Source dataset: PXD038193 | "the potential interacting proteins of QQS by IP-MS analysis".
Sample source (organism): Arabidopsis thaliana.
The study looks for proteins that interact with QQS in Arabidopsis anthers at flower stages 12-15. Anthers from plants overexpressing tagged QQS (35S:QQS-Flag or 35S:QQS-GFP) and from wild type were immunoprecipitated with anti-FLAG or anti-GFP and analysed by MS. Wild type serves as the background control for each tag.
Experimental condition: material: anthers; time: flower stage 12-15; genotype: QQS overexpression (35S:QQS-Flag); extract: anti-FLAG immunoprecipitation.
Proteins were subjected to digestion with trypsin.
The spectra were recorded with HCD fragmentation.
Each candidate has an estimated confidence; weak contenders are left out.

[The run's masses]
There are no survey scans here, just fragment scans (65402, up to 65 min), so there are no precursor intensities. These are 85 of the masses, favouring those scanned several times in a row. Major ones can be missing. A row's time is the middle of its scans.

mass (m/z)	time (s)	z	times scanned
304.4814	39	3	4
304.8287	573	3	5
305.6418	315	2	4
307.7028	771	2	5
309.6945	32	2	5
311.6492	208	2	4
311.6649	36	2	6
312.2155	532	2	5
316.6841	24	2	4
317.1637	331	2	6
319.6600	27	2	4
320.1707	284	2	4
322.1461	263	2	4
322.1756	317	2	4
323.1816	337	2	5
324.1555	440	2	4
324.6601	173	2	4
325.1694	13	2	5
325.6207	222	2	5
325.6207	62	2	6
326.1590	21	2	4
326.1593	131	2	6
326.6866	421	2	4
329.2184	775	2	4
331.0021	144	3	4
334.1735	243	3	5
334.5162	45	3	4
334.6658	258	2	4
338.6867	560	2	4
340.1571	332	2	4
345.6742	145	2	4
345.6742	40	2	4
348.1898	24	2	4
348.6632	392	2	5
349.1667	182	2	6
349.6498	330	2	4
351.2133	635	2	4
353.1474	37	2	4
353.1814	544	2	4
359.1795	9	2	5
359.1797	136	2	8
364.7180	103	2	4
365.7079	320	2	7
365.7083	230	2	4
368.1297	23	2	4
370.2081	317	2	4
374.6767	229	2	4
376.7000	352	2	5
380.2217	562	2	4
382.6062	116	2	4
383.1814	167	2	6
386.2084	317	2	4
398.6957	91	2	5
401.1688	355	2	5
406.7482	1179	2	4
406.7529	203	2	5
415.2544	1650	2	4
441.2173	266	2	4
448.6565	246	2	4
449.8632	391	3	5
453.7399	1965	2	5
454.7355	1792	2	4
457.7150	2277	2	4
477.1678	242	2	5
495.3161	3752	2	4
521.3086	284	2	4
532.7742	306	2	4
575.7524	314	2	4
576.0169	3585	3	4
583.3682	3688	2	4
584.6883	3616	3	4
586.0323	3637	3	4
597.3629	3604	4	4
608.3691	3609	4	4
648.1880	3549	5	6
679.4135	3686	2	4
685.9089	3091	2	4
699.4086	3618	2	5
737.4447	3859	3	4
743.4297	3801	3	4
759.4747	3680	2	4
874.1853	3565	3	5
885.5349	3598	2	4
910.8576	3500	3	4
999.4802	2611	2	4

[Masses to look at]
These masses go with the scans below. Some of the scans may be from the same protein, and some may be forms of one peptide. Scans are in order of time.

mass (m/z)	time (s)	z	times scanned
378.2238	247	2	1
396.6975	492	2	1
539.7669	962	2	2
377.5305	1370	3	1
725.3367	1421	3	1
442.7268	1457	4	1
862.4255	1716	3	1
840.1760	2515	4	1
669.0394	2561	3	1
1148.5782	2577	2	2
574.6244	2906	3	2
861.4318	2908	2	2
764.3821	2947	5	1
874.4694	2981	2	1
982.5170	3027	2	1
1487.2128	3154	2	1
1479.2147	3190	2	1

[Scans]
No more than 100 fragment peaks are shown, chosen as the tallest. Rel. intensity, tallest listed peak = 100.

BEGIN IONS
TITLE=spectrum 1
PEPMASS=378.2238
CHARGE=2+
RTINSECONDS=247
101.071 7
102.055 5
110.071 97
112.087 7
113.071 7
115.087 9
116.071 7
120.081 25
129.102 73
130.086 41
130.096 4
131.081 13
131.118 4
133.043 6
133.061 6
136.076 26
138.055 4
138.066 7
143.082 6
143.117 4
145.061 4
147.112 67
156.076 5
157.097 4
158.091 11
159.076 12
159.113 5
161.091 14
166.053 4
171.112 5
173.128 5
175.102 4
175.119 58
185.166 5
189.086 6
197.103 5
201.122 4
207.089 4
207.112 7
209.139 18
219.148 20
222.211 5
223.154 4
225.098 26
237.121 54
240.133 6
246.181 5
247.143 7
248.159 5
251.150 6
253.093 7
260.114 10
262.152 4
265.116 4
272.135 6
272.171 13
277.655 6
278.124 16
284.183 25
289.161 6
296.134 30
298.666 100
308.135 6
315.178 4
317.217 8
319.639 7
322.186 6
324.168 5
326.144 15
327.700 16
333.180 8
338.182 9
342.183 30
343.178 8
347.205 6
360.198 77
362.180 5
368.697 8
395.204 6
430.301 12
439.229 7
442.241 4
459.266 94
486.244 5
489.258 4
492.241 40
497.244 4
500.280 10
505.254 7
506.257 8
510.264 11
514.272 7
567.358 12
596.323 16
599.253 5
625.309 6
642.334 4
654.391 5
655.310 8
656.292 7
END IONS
First choice: TSHIAVK
Probability: 0.99
From: Elongation factor 1-alpha 1 (A1, P0DH99)
Ion assignments: 147.11 -> y1 +K, 246.18 -> y2 +V, 317.22 -> y3 +A, 430.30 -> y4 +I, 567.36 -> y5 +H, 284.18 -> y5++, 654.39 -> y6 +S, 327.70 -> y6++, 189.09 -> b2 +TS, 326.14 -> b3 +H, 439.23 -> b4 +I, 510.26 -> b5 +A, 129.10 -> y1-H2O, 130.09 -> y1-NH3, 308.14 -> b3-H2O, 161.09 -> a2, 322.19 -> HIA internal, 338.18 -> SHI internal, 110.07 -> immonium H

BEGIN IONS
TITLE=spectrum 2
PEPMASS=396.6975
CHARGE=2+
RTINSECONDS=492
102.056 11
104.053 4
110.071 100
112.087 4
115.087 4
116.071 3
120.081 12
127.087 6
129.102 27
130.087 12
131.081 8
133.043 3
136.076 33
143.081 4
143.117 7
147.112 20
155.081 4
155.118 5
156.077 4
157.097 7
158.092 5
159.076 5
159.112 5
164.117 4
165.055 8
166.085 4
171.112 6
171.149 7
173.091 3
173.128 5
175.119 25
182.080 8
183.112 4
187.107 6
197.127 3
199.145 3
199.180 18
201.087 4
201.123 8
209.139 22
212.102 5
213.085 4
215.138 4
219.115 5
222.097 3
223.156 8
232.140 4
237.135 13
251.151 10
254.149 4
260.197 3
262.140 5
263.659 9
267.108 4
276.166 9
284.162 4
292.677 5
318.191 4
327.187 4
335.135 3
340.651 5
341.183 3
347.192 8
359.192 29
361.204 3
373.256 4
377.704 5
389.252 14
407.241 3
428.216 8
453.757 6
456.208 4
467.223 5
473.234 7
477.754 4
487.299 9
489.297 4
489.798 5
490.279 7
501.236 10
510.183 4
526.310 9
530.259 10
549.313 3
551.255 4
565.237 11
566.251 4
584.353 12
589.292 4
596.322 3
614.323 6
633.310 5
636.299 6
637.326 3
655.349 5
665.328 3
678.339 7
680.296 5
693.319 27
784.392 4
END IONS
First choice: VGYNPDK
Probability: 0.99
From: Elongation factor 1-alpha 1 (A1, P0DH99)
Ion assignments: 147.11 -> y1 +K, 262.14 -> y2 +D, 359.19 -> y3 +P, 473.23 -> y4 +N, 636.30 -> y5 +Y, 693.32 -> y6 +G, 157.10 -> b2 +VG, 130.09 -> y1-NH3, 341.18 -> y3-H2O, 456.21 -> y4-NH3, 129.10 -> a2, 335.14 -> GYN internal, 136.08 -> immonium Y

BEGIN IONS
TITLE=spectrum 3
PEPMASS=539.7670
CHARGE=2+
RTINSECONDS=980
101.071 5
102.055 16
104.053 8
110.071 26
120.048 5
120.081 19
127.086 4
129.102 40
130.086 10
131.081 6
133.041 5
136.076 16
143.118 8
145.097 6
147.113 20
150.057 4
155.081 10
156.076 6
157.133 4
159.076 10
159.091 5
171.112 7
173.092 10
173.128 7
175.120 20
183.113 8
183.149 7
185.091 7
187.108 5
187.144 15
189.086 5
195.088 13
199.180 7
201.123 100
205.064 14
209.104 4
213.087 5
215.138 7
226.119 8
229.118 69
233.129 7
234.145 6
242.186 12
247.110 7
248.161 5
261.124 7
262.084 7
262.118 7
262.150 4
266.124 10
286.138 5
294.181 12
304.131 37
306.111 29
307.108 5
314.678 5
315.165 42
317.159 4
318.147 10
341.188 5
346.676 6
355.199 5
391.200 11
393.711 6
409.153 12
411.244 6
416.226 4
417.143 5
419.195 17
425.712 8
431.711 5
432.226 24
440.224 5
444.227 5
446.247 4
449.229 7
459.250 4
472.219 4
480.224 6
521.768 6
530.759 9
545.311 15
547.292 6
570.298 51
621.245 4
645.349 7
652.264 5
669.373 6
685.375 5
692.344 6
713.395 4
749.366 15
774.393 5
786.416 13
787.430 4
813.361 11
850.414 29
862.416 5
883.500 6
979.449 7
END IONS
First choice: VETGM(+15.99)IKPGM
Probability: 0.99
From: Elongation factor 1-alpha 1 (A1, P0DH99)
Ion assignments: 150.06 -> y1 +M, 304.13 -> y3 +PG, 432.23 -> y4 +K, 545.31 -> y5 +I, 692.34 -> y6 +M(+15.99), 346.68 -> y6++, 749.37 -> y7 +G, 850.41 -> y8 +T, 425.71 -> y8++, 979.45 -> y9 +E, 229.12 -> b2 +VE, 314.68 -> y6-CH4SO++, 786.42 -> y8-CH4SO, 393.71 -> y8-CH4SO++, 201.12 -> a2, 530.76 -> p-H2O++, 306.11 -> TGM(+15.99) internal, 318.15 -> GM(+15.99)I internal, 419.20 -> TGM(+15.99)I internal, 102.06 -> immonium E, 104.05 -> immonium M

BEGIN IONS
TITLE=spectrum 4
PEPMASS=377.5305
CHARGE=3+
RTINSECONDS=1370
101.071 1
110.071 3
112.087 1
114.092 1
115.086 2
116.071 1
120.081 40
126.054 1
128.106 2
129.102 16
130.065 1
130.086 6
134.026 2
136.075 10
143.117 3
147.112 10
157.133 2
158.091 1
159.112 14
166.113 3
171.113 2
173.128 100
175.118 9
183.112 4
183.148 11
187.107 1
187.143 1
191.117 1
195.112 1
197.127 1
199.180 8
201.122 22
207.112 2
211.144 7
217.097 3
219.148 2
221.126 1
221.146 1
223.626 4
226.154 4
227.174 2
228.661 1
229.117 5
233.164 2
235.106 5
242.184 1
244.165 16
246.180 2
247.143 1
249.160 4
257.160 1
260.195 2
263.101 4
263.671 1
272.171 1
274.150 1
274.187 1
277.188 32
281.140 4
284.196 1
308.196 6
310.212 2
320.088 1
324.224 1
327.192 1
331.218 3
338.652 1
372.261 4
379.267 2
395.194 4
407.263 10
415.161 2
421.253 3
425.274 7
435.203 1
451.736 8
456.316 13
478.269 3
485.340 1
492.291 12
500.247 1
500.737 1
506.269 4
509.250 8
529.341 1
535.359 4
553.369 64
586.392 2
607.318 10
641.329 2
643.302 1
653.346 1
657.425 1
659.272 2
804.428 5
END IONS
First choice: LDLLDDDRR
Probability: 0.90
From: Abscisic acid receptor PYL1 (PYL1, Q8VZS8)
Ion assignments: 175.12 -> y1 +R, 331.22 -> y2 +R, 166.11 -> y2++, 223.63 -> y3++ +D, 281.14 -> y4++ +D, 338.65 -> y5++ +D, 395.19 -> y6++ +L, 451.74 -> y7++ +L, 509.25 -> y8++ +D, 229.12 -> b2 +LD, 158.09 -> y1-NH3, 659.27 -> y5-NH3, 500.25 -> y8-H2O++, 500.74 -> y8-NH3++, 201.12 -> a2, 112.09 -> immonium R-NH3

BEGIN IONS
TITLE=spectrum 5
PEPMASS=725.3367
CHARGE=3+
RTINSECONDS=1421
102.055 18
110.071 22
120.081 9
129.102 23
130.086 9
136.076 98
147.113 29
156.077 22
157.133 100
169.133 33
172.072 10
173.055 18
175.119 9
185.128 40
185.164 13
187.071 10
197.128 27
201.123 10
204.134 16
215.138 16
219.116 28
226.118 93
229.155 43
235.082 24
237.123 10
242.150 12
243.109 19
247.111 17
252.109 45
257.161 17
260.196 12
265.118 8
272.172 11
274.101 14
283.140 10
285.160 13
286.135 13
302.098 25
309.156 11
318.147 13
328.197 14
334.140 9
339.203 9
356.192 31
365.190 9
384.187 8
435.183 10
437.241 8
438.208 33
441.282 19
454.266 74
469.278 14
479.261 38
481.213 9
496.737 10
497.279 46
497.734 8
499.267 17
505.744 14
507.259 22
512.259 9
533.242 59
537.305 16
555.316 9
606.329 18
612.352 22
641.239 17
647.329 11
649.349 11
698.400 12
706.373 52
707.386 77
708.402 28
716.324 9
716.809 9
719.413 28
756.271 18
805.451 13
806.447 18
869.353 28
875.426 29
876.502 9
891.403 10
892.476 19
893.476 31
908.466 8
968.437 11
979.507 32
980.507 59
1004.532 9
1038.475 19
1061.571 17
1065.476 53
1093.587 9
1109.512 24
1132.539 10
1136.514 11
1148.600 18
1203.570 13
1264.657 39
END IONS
First choice: NHPGQIGNGYAPVLDC(+57.02)HTSH
Probability: 0.99
From: Elongation factor 1-alpha 1 (A1, P0DH99)
Ion assignments: 156.08 -> y1 +H, 243.11 -> y2 +S, 481.21 -> y4 +HT, 641.24 -> y5 +C(+57.02), 756.27 -> y6 +D, 869.35 -> y7 +L, 435.18 -> y7++, 968.44 -> y8 +V, 1065.48 -> y9 +P, 533.24 -> y9++, 1136.51 -> y10 +A, 252.11 -> b2 +NH, 647.33 -> b6, 438.21 -> b9++ +GNG, 1038.48 -> b10 +Y, 1109.51 -> b11 +A, 235.08 -> b2-NH3, 283.14 -> PGQ internal, 356.19 -> GQIG internal, 110.07 -> immonium H, 136.08 -> immonium Y

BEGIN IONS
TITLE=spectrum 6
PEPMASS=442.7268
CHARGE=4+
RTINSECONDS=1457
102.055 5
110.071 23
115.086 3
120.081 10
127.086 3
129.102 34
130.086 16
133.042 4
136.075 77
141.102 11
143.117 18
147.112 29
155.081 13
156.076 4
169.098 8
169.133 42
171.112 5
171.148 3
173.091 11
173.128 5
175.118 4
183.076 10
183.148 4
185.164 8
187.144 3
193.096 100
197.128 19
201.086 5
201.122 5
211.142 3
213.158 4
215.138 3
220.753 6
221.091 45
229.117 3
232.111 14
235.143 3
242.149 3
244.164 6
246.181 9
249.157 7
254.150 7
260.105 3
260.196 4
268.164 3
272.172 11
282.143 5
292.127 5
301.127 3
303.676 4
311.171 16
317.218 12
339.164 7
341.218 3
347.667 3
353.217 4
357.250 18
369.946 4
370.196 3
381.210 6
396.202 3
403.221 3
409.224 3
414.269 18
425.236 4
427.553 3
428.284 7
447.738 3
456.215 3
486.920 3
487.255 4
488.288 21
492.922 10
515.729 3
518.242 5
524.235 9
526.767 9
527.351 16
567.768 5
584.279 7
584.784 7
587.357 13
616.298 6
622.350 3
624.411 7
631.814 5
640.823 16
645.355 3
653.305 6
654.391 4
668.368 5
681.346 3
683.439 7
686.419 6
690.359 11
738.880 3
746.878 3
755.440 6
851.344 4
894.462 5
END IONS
Compared with scan 1, this peptide measures about 1012.45 Da heavier. Recurring here: that scan's y1, y2, y3 and y6.
First choice: GYAPVLDC(+57.02)HTSHIAVK
Probability: 0.99
From: Elongation factor 1-alpha 1 (A1, P0DH99)
Ion assignments: 147.11 -> y1 +K, 246.18 -> y2 +V, 317.22 -> y3 +A, 654.39 -> y6 +SHI, 755.44 -> y7 +T, 526.77 -> y9++ +C(+57.02)H, 584.28 -> y10++ +D, 640.82 -> y11++ +L, 427.55 -> y11+++, 690.36 -> y12++ +V, 738.88 -> y13++ +P, 492.92 -> y13+++, 369.95 -> y13++++, 221.09 -> b2 +GY, 292.13 -> b3 +A, 129.10 -> y1-H2O, 130.09 -> y1-NH3, 631.81 -> y11-H2O++, 681.35 -> y12-H2O++, 193.10 -> a2, 141.10 -> AP-CO internal, 143.12 -> AV-CO internal, 169.10 -> AP internal, 169.13 -> PV-CO internal, 171.11 -> AV internal, 185.16 -> VL-CO internal, 197.13 -> PV internal, 201.12 -> LD-CO internal, 213.16 -> VL internal, 229.12 -> LD internal, 268.16 -> APV internal, 425.24 -> PVLD internal, 110.07 -> immonium H, 133.04 -> immonium C(cam), 136.08 -> immonium Y, 370.20 -> y13++++ 13C, 584.78 -> y10++ 13C

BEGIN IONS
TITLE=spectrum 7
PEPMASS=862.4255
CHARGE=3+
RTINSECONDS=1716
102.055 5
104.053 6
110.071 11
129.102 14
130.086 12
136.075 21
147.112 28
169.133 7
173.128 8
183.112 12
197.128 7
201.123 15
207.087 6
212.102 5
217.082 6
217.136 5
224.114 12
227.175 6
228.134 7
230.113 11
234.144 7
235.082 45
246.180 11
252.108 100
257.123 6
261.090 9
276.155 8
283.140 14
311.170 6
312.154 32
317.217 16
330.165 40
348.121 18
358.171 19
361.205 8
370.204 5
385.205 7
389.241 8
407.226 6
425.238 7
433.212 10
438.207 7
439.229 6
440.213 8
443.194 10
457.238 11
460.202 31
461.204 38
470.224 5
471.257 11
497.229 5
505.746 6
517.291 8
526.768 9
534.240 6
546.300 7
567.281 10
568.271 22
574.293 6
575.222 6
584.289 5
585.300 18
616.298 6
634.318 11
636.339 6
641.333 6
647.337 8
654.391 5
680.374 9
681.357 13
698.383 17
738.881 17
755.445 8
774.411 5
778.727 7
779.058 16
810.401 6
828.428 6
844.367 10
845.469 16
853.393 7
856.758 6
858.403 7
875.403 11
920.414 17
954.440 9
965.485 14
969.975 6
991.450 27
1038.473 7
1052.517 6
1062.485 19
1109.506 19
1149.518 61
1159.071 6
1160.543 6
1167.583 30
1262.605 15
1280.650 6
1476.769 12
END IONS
Compared with scan 5, the neutral mass is about 411.27 Da heavier. Shared peaks include scan 5's b2, b9++, b10 and b11. Shifted by that mass, divided by the ion's charge: scan 5's y2 to 654.39 (y6 here), y5 to 1052.52 (y9 here), y9 to 1476.77 (y13 here), y9++ to 738.88 (y13++ here).
First choice: NHPGQIGNGYAPVLDC(+57.02)HTSHIAVK
Probability: 0.99
From: Elongation factor 1-alpha 1 (A1, P0DH99)
Ion assignments: 147.11 -> y1 +K, 246.18 -> y2 +V, 317.22 -> y3 +A, 654.39 -> y6 +SHI, 755.45 -> y7 +T, 1052.52 -> y9 +C(+57.02)H, 526.77 -> y9++, 584.29 -> y10++ +D, 1280.65 -> y11 +L, 1476.77 -> y13 +PV, 738.88 -> y13++, 774.41 -> y14++ +A, 969.98 -> y18++, 1167.58 -> y22++, 778.73 -> y22+++, 252.11 -> b2 +NH, 534.24 -> b5 +PGQ, 875.40 -> b9, 438.21 -> b9++, 1038.47 -> b10 +Y, 1109.51 -> b11 +A, 129.10 -> y1-H2O, 130.09 -> y1-NH3, 681.36 -> y12-H2O++, 1159.07 -> y22-NH3++, 235.08 -> b2-NH3, 224.11 -> a2, 856.76 -> p-NH3+++, 283.14 -> PGQ internal, 425.24 -> PVLD internal, 439.23 -> TSHI internal, 110.07 -> immonium H, 136.08 -> immonium Y, 779.06 -> y22+++ 13C

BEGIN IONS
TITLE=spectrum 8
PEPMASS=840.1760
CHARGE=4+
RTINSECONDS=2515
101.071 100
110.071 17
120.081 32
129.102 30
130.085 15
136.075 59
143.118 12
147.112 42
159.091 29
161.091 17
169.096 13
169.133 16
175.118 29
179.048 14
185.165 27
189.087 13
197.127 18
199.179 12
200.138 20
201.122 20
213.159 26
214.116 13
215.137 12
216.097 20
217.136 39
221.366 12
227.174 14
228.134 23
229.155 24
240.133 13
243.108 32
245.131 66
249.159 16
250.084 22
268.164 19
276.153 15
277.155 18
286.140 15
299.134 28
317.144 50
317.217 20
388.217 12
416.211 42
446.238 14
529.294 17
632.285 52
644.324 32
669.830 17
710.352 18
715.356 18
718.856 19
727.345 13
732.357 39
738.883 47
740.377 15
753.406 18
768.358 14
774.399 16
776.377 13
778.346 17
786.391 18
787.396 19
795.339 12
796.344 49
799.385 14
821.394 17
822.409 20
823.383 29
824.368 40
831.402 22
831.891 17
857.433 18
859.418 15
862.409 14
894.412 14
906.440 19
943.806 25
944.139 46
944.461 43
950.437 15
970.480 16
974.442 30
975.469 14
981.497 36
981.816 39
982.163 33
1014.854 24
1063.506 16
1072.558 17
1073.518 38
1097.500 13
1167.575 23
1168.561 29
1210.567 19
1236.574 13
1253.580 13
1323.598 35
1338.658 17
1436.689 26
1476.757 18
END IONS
Against scan 7, this peptide measures about 772.42 Da heavier. Recurring here: scan 7's y1, y3 and y14++.
First choice: TSQVIIMNHPGQIGNGYAPVLDC(+57.02)HTSHIAVK
Probability: 0.90
From: Elongation factor 1-alpha 1 (A1, P0DH99)
Ion assignments: 147.11 -> y1 +K, 317.22 -> y3 +AV, 774.40 -> y14++, 943.81 -> y26+++, 981.50 -> y27+++ +I, 189.09 -> b2 +TS, 317.14 -> b3 +Q, 416.21 -> b4 +V, 529.29 -> b5 +I, 1476.76 -> b14, 738.88 -> b14++, 129.10 -> y1-H2O, 130.09 -> y1-NH3, 229.16 -> y2-NH3, 299.13 -> b3-H2O, 787.40 -> b15-NH3++, 161.09 -> a2, 388.22 -> a4, 268.16 -> APV internal, 101.07 -> immonium Q, 110.07 -> immonium H, 136.08 -> immonium Y, 944.14 -> y26+++ 13C

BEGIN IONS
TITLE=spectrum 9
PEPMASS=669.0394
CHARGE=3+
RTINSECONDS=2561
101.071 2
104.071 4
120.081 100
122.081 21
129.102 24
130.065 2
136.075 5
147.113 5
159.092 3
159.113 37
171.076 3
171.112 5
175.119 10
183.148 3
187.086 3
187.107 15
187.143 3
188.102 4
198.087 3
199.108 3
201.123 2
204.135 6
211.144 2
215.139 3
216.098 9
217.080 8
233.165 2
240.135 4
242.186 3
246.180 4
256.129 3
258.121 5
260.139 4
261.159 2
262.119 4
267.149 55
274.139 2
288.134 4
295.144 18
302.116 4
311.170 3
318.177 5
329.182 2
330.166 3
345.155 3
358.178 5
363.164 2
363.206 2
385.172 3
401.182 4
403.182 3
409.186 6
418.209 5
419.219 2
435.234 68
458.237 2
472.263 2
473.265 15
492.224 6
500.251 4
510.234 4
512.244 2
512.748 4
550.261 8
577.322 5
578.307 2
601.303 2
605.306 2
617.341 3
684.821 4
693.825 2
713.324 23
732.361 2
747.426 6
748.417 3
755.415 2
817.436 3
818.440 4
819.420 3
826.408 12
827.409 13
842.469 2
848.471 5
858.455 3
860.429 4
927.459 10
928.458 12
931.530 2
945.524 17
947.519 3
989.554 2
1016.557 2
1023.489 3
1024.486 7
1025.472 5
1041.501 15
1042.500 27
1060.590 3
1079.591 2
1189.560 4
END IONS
First choice: IKPGM(+15.99)VVTFAPTGLTTEVK
Probability: 0.85
From: Elongation factor 1-alpha 1 (A1, P0DH99)
Ion assignments: 147.11 -> y1 +K, 246.18 -> y2 +V, 577.32 -> y5 +TTE, 747.43 -> y7 +GL, 848.47 -> y8 +T, 945.52 -> y9 +P, 473.27 -> y9++, 1016.56 -> y10 +A, 242.19 -> b2 +IK, 842.47 -> b8, 989.55 -> b9 +F, 1060.59 -> b10 +A, 129.10 -> y1-H2O, 256.13 -> PTG internal, 302.12 -> PGM(+15.99) internal, 330.17 -> TEV internal, 401.18 -> PGM(+15.99)V internal, 500.25 -> PGM(+15.99)VV internal, 601.30 -> PGM(+15.99)VVT internal, 120.08 -> immonium F

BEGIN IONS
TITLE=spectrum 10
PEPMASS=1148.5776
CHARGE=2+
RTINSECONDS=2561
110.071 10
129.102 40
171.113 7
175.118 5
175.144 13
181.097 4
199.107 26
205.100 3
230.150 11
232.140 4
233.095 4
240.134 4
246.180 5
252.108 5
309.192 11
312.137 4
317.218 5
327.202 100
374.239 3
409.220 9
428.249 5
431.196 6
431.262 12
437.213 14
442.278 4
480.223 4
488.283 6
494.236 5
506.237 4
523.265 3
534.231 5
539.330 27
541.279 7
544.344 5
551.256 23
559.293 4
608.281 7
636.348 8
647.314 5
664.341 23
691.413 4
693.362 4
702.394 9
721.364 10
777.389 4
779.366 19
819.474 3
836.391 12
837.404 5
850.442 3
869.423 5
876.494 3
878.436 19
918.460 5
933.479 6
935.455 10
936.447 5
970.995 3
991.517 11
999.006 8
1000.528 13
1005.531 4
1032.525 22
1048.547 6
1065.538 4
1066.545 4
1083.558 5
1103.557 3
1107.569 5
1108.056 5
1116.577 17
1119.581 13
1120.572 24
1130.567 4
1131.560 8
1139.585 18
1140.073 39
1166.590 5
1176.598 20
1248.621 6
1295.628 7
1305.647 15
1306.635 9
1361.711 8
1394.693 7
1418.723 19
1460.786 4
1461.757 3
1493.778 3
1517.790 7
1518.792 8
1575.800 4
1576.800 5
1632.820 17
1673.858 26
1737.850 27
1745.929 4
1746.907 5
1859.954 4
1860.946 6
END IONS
First choice: MTPTKPM(+15.99)VVETFSEYPPLGR
Probability: 0.99
From: Elongation factor 1-alpha 1 (A1, P0DH99)
Ion assignments: 175.12 -> y1 +R, 232.14 -> y2 +G, 442.28 -> y4 +PL, 539.33 -> y5 +P, 702.39 -> y6 +Y, 918.46 -> y8 +SE, 1065.54 -> y9 +F, 1166.59 -> y10 +T, 1295.63 -> y11 +E, 1394.69 -> y12 +V, 1493.78 -> y13 +V, 1737.85 -> y15 +PM(+15.99), 869.42 -> y15++, 933.48 -> y16++ +K, 1032.53 -> y18++ +PT, 233.10 -> b2 +MT, 431.20 -> b4 +PT, 559.29 -> b5 +K, 1130.57 -> b10, 1576.80 -> y14-CH4SO, 1673.86 -> y15-CH4SO, 1000.53 -> y18-CH4SO++, 312.14 -> b3-H2O, 541.28 -> b5-H2O, 205.10 -> a2, 1116.58 -> p-CH4SO++, 1139.59 -> p-H2O++, 1140.07 -> p-NH3++, 309.19 -> PTK-H2O internal, 327.20 -> PTK internal, 428.25 -> TPTK internal, 1066.55 -> y9 13C

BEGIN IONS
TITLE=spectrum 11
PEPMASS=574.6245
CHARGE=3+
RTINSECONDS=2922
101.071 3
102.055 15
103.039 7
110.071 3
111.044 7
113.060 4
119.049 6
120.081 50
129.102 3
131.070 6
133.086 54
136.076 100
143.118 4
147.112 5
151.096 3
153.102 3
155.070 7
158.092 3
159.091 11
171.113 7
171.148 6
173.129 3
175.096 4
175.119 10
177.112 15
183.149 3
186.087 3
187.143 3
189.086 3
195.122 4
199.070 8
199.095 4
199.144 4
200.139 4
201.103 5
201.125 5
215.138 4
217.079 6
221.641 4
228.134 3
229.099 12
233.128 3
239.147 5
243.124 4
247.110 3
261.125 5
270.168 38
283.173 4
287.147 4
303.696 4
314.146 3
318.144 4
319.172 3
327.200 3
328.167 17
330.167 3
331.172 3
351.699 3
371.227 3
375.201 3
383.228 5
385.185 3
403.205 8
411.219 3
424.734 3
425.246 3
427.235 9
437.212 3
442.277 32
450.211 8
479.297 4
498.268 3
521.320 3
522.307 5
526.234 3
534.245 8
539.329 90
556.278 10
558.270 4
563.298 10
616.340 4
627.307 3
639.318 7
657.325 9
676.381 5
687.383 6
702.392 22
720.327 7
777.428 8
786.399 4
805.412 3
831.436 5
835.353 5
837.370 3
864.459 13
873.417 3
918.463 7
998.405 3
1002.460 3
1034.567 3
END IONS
Against scan 10, this peptide measures about 574.29 Da lighter. Shared peaks include scan 10's y1, y4, y5, y6 and y8. Shifted by that mass: that scan's b10 to 556.28 (b5 here).
First choice: PMVVETFSEYPPLGR
Probability: 0.99
From: Elongation factor 1-alpha 1 (A1, P0DH99)
Ion assignments: 175.12 -> y1 +R, 442.28 -> y4 +PLG, 221.64 -> y4++, 539.33 -> y5 +P, 270.17 -> y5++, 702.39 -> y6 +Y, 351.70 -> y6++, 831.44 -> y7 +E, 918.46 -> y8 +S, 229.10 -> b2 +PM, 328.17 -> b3 +V, 427.24 -> b4 +V, 556.28 -> b5 +E, 657.33 -> b6 +T, 158.09 -> y1-NH3, 425.25 -> y4-NH3, 522.31 -> y5-NH3, 639.32 -> b6-H2O, 873.42 -> b8-H2O, 1002.46 -> b9-H2O, 201.10 -> a2, 143.12 -> LG-CO internal, 171.11 -> LG internal, 171.15 -> VV-CO internal, 189.09 -> SE-CO internal, 199.07 -> SE-H2O internal, 199.14 -> VV internal, 217.08 -> SE internal, 330.17 -> VET internal, 102.06 -> immonium E, 120.08 -> immonium F, 136.08 -> immonium Y

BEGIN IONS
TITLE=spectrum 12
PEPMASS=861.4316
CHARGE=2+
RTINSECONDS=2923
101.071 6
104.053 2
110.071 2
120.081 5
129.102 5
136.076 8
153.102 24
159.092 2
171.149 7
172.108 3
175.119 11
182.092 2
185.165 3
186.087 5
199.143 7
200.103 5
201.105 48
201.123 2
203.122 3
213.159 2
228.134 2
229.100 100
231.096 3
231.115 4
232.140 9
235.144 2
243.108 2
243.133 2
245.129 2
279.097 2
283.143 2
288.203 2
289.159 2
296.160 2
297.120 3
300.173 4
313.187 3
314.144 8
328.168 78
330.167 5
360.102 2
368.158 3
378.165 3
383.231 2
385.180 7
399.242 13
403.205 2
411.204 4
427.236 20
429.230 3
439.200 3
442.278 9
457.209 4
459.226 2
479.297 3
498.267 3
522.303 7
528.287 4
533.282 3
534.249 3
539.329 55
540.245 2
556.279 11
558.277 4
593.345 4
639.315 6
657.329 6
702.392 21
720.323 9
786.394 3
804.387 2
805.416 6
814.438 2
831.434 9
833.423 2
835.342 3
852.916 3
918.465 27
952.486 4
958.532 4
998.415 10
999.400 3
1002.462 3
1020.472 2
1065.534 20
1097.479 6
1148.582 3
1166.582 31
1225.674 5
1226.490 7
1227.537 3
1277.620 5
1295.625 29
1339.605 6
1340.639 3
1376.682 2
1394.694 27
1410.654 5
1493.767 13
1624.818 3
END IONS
The same neutral mass as scan 11, at another charge and at about the same time. Recurring here: scan 11's b5, b6, y1, y4, y5, y6, y7 and y8.
First choice: PMVVETFSEYPPLGR
Probability: 0.99
From: Elongation factor 1-alpha 1 (A1, P0DH99)
Ion assignments: 175.12 -> y1 +R, 232.14 -> y2 +G, 442.28 -> y4 +PL, 539.33 -> y5 +P, 702.39 -> y6 +Y, 831.43 -> y7 +E, 918.47 -> y8 +S, 1065.53 -> y9 +F, 1166.58 -> y10 +T, 1295.63 -> y11 +E, 1394.69 -> y12 +V, 1493.77 -> y13 +V, 229.10 -> b2 +PM, 328.17 -> b3 +V, 427.24 -> b4 +V, 556.28 -> b5 +E, 657.33 -> b6 +T, 804.39 -> b7 +F, 1020.47 -> b9 +SE, 522.30 -> y5-NH3, 1148.58 -> y10-H2O, 1277.62 -> y11-H2O, 1376.68 -> y12-H2O, 639.32 -> b6-H2O, 1002.46 -> b9-H2O, 201.11 -> a2, 300.17 -> a3, 399.24 -> a4, 528.29 -> a5, 852.92 -> p-NH3++, 171.15 -> VV-CO internal, 199.14 -> VV internal, 203.12 -> MV-CO internal, 231.10 -> ET internal, 231.12 -> MV internal, 330.17 -> VET internal, 378.17 -> ETF internal, 459.23 -> MVVE internal, 104.05 -> immonium M, 120.08 -> immonium F, 136.08 -> immonium Y

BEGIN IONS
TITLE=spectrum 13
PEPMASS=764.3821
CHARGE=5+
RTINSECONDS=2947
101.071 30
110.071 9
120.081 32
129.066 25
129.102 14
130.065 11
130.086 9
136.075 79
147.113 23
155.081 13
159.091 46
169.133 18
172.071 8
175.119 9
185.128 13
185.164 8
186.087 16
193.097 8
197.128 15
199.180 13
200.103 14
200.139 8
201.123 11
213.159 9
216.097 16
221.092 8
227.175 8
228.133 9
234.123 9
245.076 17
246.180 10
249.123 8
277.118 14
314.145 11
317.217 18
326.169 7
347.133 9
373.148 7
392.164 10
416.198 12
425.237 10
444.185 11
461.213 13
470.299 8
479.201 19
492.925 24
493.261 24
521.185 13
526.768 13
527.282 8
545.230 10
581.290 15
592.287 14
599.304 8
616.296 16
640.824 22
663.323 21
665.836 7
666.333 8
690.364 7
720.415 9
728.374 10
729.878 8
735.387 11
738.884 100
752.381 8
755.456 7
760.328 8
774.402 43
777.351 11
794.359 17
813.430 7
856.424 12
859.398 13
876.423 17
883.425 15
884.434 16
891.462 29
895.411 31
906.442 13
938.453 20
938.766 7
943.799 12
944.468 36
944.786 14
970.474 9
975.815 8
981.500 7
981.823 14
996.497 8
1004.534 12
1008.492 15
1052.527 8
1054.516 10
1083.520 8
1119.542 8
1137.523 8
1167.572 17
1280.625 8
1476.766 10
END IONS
Relative to scan 8, the neutral mass is about 460.20 Da heavier. Shared peaks include that scan's y1, y3, y14++, y26+++ and y27+++. Moved by the same mass: scan 8's b3 to 777.35 (b8 here), b4 to 876.42 (b9 here).
First choice: GAANFTSQVIIMNHPGQIGNGYAPVLDC(+57.02)HTSHIAVK
Probability: 0.99
From: Elongation factor 1-alpha 1 (A1, P0DH99)
Ion assignments: 147.11 -> y1 +K, 246.18 -> y2 +V, 317.22 -> y3 +A, 1052.53 -> y9, 526.77 -> y9++, 1167.57 -> y10 +D, 1280.63 -> y11 +L, 640.82 -> y11++, 690.36 -> y12++ +V, 1476.77 -> y13 +P, 738.88 -> y13++, 492.93 -> y13+++, 774.40 -> y14++ +A, 884.43 -> y16++ +GY, 943.80 -> y26+++, 981.50 -> y27+++ +I, 129.07 -> b2 +GA, 200.10 -> b3 +A, 314.15 -> b4 +N, 461.21 -> b5 +F, 777.35 -> b8 +TSQ, 876.42 -> b9 +V, 1054.52 -> b21++, 129.10 -> y1-H2O, 130.09 -> y1-NH3, 729.88 -> y13-H2O++, 444.19 -> b5-NH3, 545.23 -> b6-NH3, 760.33 -> b8-NH3, 859.40 -> b9-NH3, 101.07 -> a2, 155.08 -> PG internal, 169.13 -> PV-CO internal, 172.07 -> GN internal, 185.13 -> IA internal, 185.16 -> VI-CO internal, 186.09 -> AN internal, 193.10 -> GY-CO internal, 197.13 -> PV internal, 199.18 -> II-CO internal, 200.14 -> QV-CO internal, 213.16 -> VI internal, 216.10 -> SQ internal, 221.09 -> GY internal, 227.18 -> II internal, 228.13 -> QV internal, 249.12 -> FT internal, 425.24 -> PVLD internal, 110.07 -> immonium H, 120.08 -> immonium F, 136.08 -> immonium Y, 493.26 -> y13+++ 13C

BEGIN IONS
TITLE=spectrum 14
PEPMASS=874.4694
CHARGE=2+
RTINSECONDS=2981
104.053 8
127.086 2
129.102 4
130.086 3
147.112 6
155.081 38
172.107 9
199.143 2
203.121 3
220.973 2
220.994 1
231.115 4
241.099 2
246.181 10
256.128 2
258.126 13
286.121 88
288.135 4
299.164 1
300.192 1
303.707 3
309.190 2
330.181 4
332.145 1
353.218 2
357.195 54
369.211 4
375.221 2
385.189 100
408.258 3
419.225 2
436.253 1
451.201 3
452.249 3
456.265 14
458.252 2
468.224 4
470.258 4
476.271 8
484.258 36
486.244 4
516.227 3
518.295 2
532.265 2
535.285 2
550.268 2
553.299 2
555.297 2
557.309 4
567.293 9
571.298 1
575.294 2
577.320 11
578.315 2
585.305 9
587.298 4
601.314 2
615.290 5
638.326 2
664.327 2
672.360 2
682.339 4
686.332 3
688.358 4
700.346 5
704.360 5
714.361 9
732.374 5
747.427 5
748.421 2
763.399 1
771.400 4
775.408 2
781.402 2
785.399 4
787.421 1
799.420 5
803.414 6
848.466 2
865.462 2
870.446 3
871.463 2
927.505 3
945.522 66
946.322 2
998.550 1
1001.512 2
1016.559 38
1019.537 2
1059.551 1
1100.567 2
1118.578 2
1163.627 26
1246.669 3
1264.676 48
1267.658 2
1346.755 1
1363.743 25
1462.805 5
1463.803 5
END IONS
Relative to scan 9, the neutral mass is about 257.17 Da lighter. Recurring here: that scan's y1, y2, y5, y7, y8, y9 and y10. Shifted by that mass: that scan's b8 to 585.31 (b6 here), b9 to 732.37 (b7 here), b10 to 803.41 (b8 here).
First choice: PGMVVTFAPTGLTTEVK
Probability: 0.99
From: Elongation factor 1-alpha 1 (A1, P0DH99)
Ion assignments: 147.11 -> y1 +K, 246.18 -> y2 +V, 375.22 -> y3 +E, 476.27 -> y4 +T, 577.32 -> y5 +T, 747.43 -> y7 +GL, 848.47 -> y8 +T, 945.52 -> y9 +P, 1016.56 -> y10 +A, 1163.63 -> y11 +F, 1264.68 -> y12 +T, 1363.74 -> y13 +V, 1462.81 -> y14 +V, 155.08 -> b2 +PG, 286.12 -> b3 +M, 385.19 -> b4 +V, 484.26 -> b5 +V, 585.31 -> b6 +T, 732.37 -> b7 +F, 803.41 -> b8 +A, 1001.51 -> b10 +PT, 129.10 -> y1-H2O, 130.09 -> y1-NH3, 927.51 -> y9-H2O, 998.55 -> y10-H2O, 1246.67 -> y12-H2O, 567.29 -> b6-H2O, 714.36 -> b7-H2O, 785.40 -> b8-H2O, 127.09 -> a2, 258.13 -> a3, 357.20 -> a4, 456.27 -> a5, 557.31 -> a6, 865.46 -> p-H2O++, 199.14 -> VV internal, 203.12 -> MV-CO internal, 231.12 -> MV internal, 256.13 -> PTG internal, 288.14 -> GMV internal, 300.19 -> VVT internal, 330.18 -> MVV internal, 332.15 -> TTE internal, 369.21 -> PTGL internal, 419.23 -> VTFA internal, 470.26 -> PTGLT internal, 104.05 -> immonium M, 1463.80 -> y14 13C

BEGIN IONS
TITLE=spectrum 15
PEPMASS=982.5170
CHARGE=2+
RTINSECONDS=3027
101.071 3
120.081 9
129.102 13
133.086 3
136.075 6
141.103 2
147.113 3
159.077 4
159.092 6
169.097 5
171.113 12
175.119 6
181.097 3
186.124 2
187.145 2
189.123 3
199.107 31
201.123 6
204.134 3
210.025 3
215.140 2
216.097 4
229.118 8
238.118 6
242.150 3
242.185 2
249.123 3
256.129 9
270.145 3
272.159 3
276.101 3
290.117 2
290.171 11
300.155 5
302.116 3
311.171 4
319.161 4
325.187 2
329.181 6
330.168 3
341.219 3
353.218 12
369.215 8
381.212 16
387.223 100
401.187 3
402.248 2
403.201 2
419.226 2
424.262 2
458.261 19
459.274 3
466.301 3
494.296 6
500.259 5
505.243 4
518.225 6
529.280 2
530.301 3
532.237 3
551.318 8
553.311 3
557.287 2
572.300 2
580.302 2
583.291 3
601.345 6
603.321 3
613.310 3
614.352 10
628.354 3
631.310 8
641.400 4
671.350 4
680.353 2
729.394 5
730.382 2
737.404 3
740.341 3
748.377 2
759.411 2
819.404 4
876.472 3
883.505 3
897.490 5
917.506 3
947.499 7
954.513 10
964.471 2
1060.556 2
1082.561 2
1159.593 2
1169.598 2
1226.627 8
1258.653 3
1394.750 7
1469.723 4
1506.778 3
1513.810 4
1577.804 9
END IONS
First choice: VETGMIKPGM(+15.99)VVTFAPTGL
Probability: 0.95
Competing matches: VETGMIKP(+15.99)GMVVTFAPTGL (prob. 0.05)
From: Elongation factor 1-alpha 1 (A1, P0DH99)
Ion assignments, taking the likeliest candidate: 189.12 -> y2 +GL, 290.17 -> y3 +T, 387.22 -> y4 +P, 458.26 -> y5 +A, 229.12 -> b2 +VE, 330.17 -> b3 +T, 518.23 -> b5 +GM, 631.31 -> b6 +I, 759.41 -> b7 +K, 1159.59 -> b11, 580.30 -> b11++, 1258.65 -> b12 +V, 680.35 -> b13++ +T, 1506.78 -> b14 +F, 1577.80 -> b15 +A, 171.11 -> y2-H2O, 272.16 -> y3-H2O, 369.22 -> y4-H2O, 671.35 -> b13-H2O++, 1513.81 -> b15-CH4SO, 201.12 -> a2, 238.12 -> PTG-H2O internal, 256.13 -> PTG internal, 270.15 -> APT internal, 290.12 -> TGM internal, 302.12 -> PGM(+15.99) internal, 401.19 -> PGM(+15.99)V internal, 403.20 -> TGMI internal, 419.23 -> VTFA internal, 120.08 -> immonium F

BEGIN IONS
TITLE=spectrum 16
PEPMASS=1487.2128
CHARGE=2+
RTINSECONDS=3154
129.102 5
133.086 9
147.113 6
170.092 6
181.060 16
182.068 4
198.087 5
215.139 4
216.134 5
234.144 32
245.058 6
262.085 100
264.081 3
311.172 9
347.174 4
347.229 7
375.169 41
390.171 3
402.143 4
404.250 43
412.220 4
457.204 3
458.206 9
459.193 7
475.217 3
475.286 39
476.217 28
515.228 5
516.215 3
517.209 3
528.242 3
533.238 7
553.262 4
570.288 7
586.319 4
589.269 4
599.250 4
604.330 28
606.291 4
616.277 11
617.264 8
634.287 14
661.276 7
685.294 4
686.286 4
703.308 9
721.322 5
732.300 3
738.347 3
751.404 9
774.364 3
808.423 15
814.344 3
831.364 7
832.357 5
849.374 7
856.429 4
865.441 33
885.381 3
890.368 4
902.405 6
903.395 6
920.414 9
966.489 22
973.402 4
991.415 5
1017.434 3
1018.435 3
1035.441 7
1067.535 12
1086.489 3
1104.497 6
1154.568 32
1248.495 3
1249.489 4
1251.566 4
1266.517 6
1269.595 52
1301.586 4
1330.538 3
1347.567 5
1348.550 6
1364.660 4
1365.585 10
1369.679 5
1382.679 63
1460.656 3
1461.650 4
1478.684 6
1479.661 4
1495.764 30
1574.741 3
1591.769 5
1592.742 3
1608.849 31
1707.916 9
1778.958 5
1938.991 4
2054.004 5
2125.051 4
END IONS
First choice: NM(+15.99)ITGTSQADC(+57.02)AVLIIDSTTGGFEAGISK
Probability: 0.99
From: Elongation factor 1-alpha 1 (A1, P0DH99)
Ion assignments: 147.11 -> y1 +K, 234.14 -> y2 +S, 347.23 -> y3 +I, 404.25 -> y4 +G, 475.29 -> y5 +A, 604.33 -> y6 +E, 751.40 -> y7 +F, 808.42 -> y8 +G, 865.44 -> y9 +G, 966.49 -> y10 +T, 1067.54 -> y11 +T, 1154.57 -> y12 +S, 1269.60 -> y13 +D, 1382.68 -> y14 +I, 1495.76 -> y15 +I, 1608.85 -> y16 +L, 1707.92 -> y17 +V, 1778.96 -> y18 +A, 1938.99 -> y19 +C(+57.02), 2054.00 -> y20 +D, 2125.05 -> y21 +A, 262.09 -> b2 +NM(+15.99), 375.17 -> b3 +I, 476.22 -> b4 +T, 533.24 -> b5 +G, 634.29 -> b6 +T, 721.32 -> b7 +S, 849.37 -> b8 +Q, 920.41 -> b9 +A, 1035.44 -> b10 +D, 1266.52 -> b12 +C(+57.02)A, 1365.59 -> b13 +V, 129.10 -> y1-H2O, 216.13 -> y2-H2O, 586.32 -> y6-H2O, 1364.66 -> y14-H2O, 198.09 -> b2-CH4SO, 245.06 -> b2-NH3, 311.17 -> b3-CH4SO, 412.22 -> b4-CH4SO, 458.21 -> b4-H2O, 459.19 -> b4-NH3, 515.23 -> b5-H2O, 516.22 -> b5-NH3, 570.29 -> b6-CH4SO, 616.28 -> b6-H2O, 617.26 -> b6-NH3, 703.31 -> b7-H2O, 831.36 -> b8-H2O, 832.36 -> b8-NH3, 902.41 -> b9-H2O, 903.40 -> b9-NH3, 1017.43 -> b10-H2O, 1248.50 -> b12-H2O, 1249.49 -> b12-NH3, 1301.59 -> b13-CH4SO, 1347.57 -> b13-H2O, 1348.55 -> b13-NH3, 1460.66 -> b14-H2O, 347.17 -> a3, 606.29 -> a6, 215.14 -> IT internal, 1018.44 -> b10-H2O 13C, 1461.65 -> b14-H2O 13C

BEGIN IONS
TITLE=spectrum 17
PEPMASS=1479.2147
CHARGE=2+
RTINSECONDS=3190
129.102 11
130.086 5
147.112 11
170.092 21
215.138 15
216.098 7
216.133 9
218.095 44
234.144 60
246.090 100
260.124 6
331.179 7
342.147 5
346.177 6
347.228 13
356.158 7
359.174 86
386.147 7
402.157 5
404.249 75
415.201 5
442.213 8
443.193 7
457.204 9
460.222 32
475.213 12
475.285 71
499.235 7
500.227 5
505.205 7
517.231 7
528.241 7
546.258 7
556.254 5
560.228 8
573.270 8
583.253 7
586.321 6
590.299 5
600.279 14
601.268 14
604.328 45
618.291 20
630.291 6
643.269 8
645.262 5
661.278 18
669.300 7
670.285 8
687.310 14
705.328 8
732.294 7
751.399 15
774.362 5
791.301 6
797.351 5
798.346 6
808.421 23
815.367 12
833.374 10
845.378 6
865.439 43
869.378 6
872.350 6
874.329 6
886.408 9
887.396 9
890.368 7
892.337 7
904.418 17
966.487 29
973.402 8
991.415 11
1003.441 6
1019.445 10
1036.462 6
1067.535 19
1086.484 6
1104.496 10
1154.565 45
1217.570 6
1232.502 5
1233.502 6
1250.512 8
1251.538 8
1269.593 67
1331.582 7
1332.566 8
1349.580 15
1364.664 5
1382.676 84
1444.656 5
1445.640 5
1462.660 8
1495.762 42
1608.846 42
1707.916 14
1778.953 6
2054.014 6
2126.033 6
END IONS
Against scan 16, this peptide measures about 16.00 Da lighter. Shared peaks include scan 16's y12, y13, y14, y15, y16, y17, y18 and y20. Moved by the same mass: scan 16's b2 to 246.09, b3 to 359.17, b4 to 460.22, b6 to 618.29, b7 to 705.33.
First choice: NMITGTSQADC(+57.02)AVLIIDSTTGGFEAGISK
Probability: 0.99
From: Elongation factor 1-alpha 1 (A1, P0DH99)
Ion assignments: 147.11 -> y1 +K, 234.14 -> y2 +S, 347.23 -> y3 +I, 404.25 -> y4 +G, 475.29 -> y5 +A, 604.33 -> y6 +E, 751.40 -> y7 +F, 808.42 -> y8 +G, 865.44 -> y9 +G, 966.49 -> y10 +T, 1067.54 -> y11 +T, 1154.57 -> y12 +S, 1269.59 -> y13 +D, 1382.68 -> y14 +I, 1495.76 -> y15 +I, 1608.85 -> y16 +L, 1707.92 -> y17 +V, 1778.95 -> y18 +A, 2054.01 -> y20 +DC(+57.02), 246.09 -> b2 +NM, 359.17 -> b3 +I, 460.22 -> b4 +T, 618.29 -> b6 +GT, 705.33 -> b7 +S, 833.37 -> b8 +Q, 904.42 -> b9 +A, 1019.45 -> b10 +D, 1250.51 -> b12 +C(+57.02)A, 1349.58 -> b13 +V, 1462.66 -> b14 +L, 129.10 -> y1-H2O, 130.09 -> y1-NH3, 216.13 -> y2-H2O, 586.32 -> y6-H2O, 1364.66 -> y14-H2O, 342.15 -> b3-NH3, 442.21 -> b4-H2O, 443.19 -> b4-NH3, 499.24 -> b5-H2O, 600.28 -> b6-H2O, 601.27 -> b6-NH3, 687.31 -> b7-H2O, 815.37 -> b8-H2O, 886.41 -> b9-H2O, 887.40 -> b9-NH3, 1232.50 -> b12-H2O, 1444.66 -> b14-H2O, 1445.64 -> b14-NH3, 218.10 -> a2, 331.18 -> a3, 590.30 -> a6, 215.14 -> IT internal, 216.10 -> SQ internal, 260.12 -> TGT internal, 346.18 -> MIT internal, 1233.50 -> b12-H2O 13C

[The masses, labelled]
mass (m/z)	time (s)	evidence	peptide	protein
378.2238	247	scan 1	TSHIAVK	A1
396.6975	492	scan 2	VGYNPDK	A1
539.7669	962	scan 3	VETGM(+15.99)IKPGM	A1
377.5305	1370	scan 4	LDLLDDDRR	PYL1
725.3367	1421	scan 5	NHPGQIGNGYAPVLDC(+57.02)HTSH	A1
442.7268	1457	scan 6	GYAPVLDC(+57.02)HTSHIAVK	A1
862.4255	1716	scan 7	NHPGQIGNGYAPVLDC(+57.02)HTSHIAVK	A1
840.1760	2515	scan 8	TSQVIIMNHPGQIGNGYAPVLDC(+57.02)HTSHIAVK	A1
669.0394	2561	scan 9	IKPGM(+15.99)VVTFAPTGLTTEVK	A1
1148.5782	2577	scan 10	MTPTKPM(+15.99)VVETFSEYPPLGR	A1
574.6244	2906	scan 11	PMVVETFSEYPPLGR	A1
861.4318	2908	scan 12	PMVVETFSEYPPLGR	A1
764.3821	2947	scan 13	GAANFTSQVIIMNHPGQIGNGYAPVLDC(+57.02)HTSHIAVK	A1
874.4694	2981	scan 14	PGMVVTFAPTGLTTEVK	A1
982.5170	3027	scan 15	VETGMIKPGM(+15.99)VVTFAPTGL (site uncertain)	A1
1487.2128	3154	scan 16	NM(+15.99)ITGTSQADC(+57.02)AVLIIDSTTGGFEAGISK	A1
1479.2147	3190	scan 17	NMITGTSQADC(+57.02)AVLIIDSTTGGFEAGISK	A1

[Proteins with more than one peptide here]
- Scans 1, 2, 3, 5, 6, 7, 8, 9, 10, 11, 12, 13, 14, 15, 16 and 17: 14 peptides of Elongation factor 1-alpha 1 (A1, P0DH99). These scans cover residues 101-129, 181-187, 255-278, 324-359 and 392-411 of its 449 residues.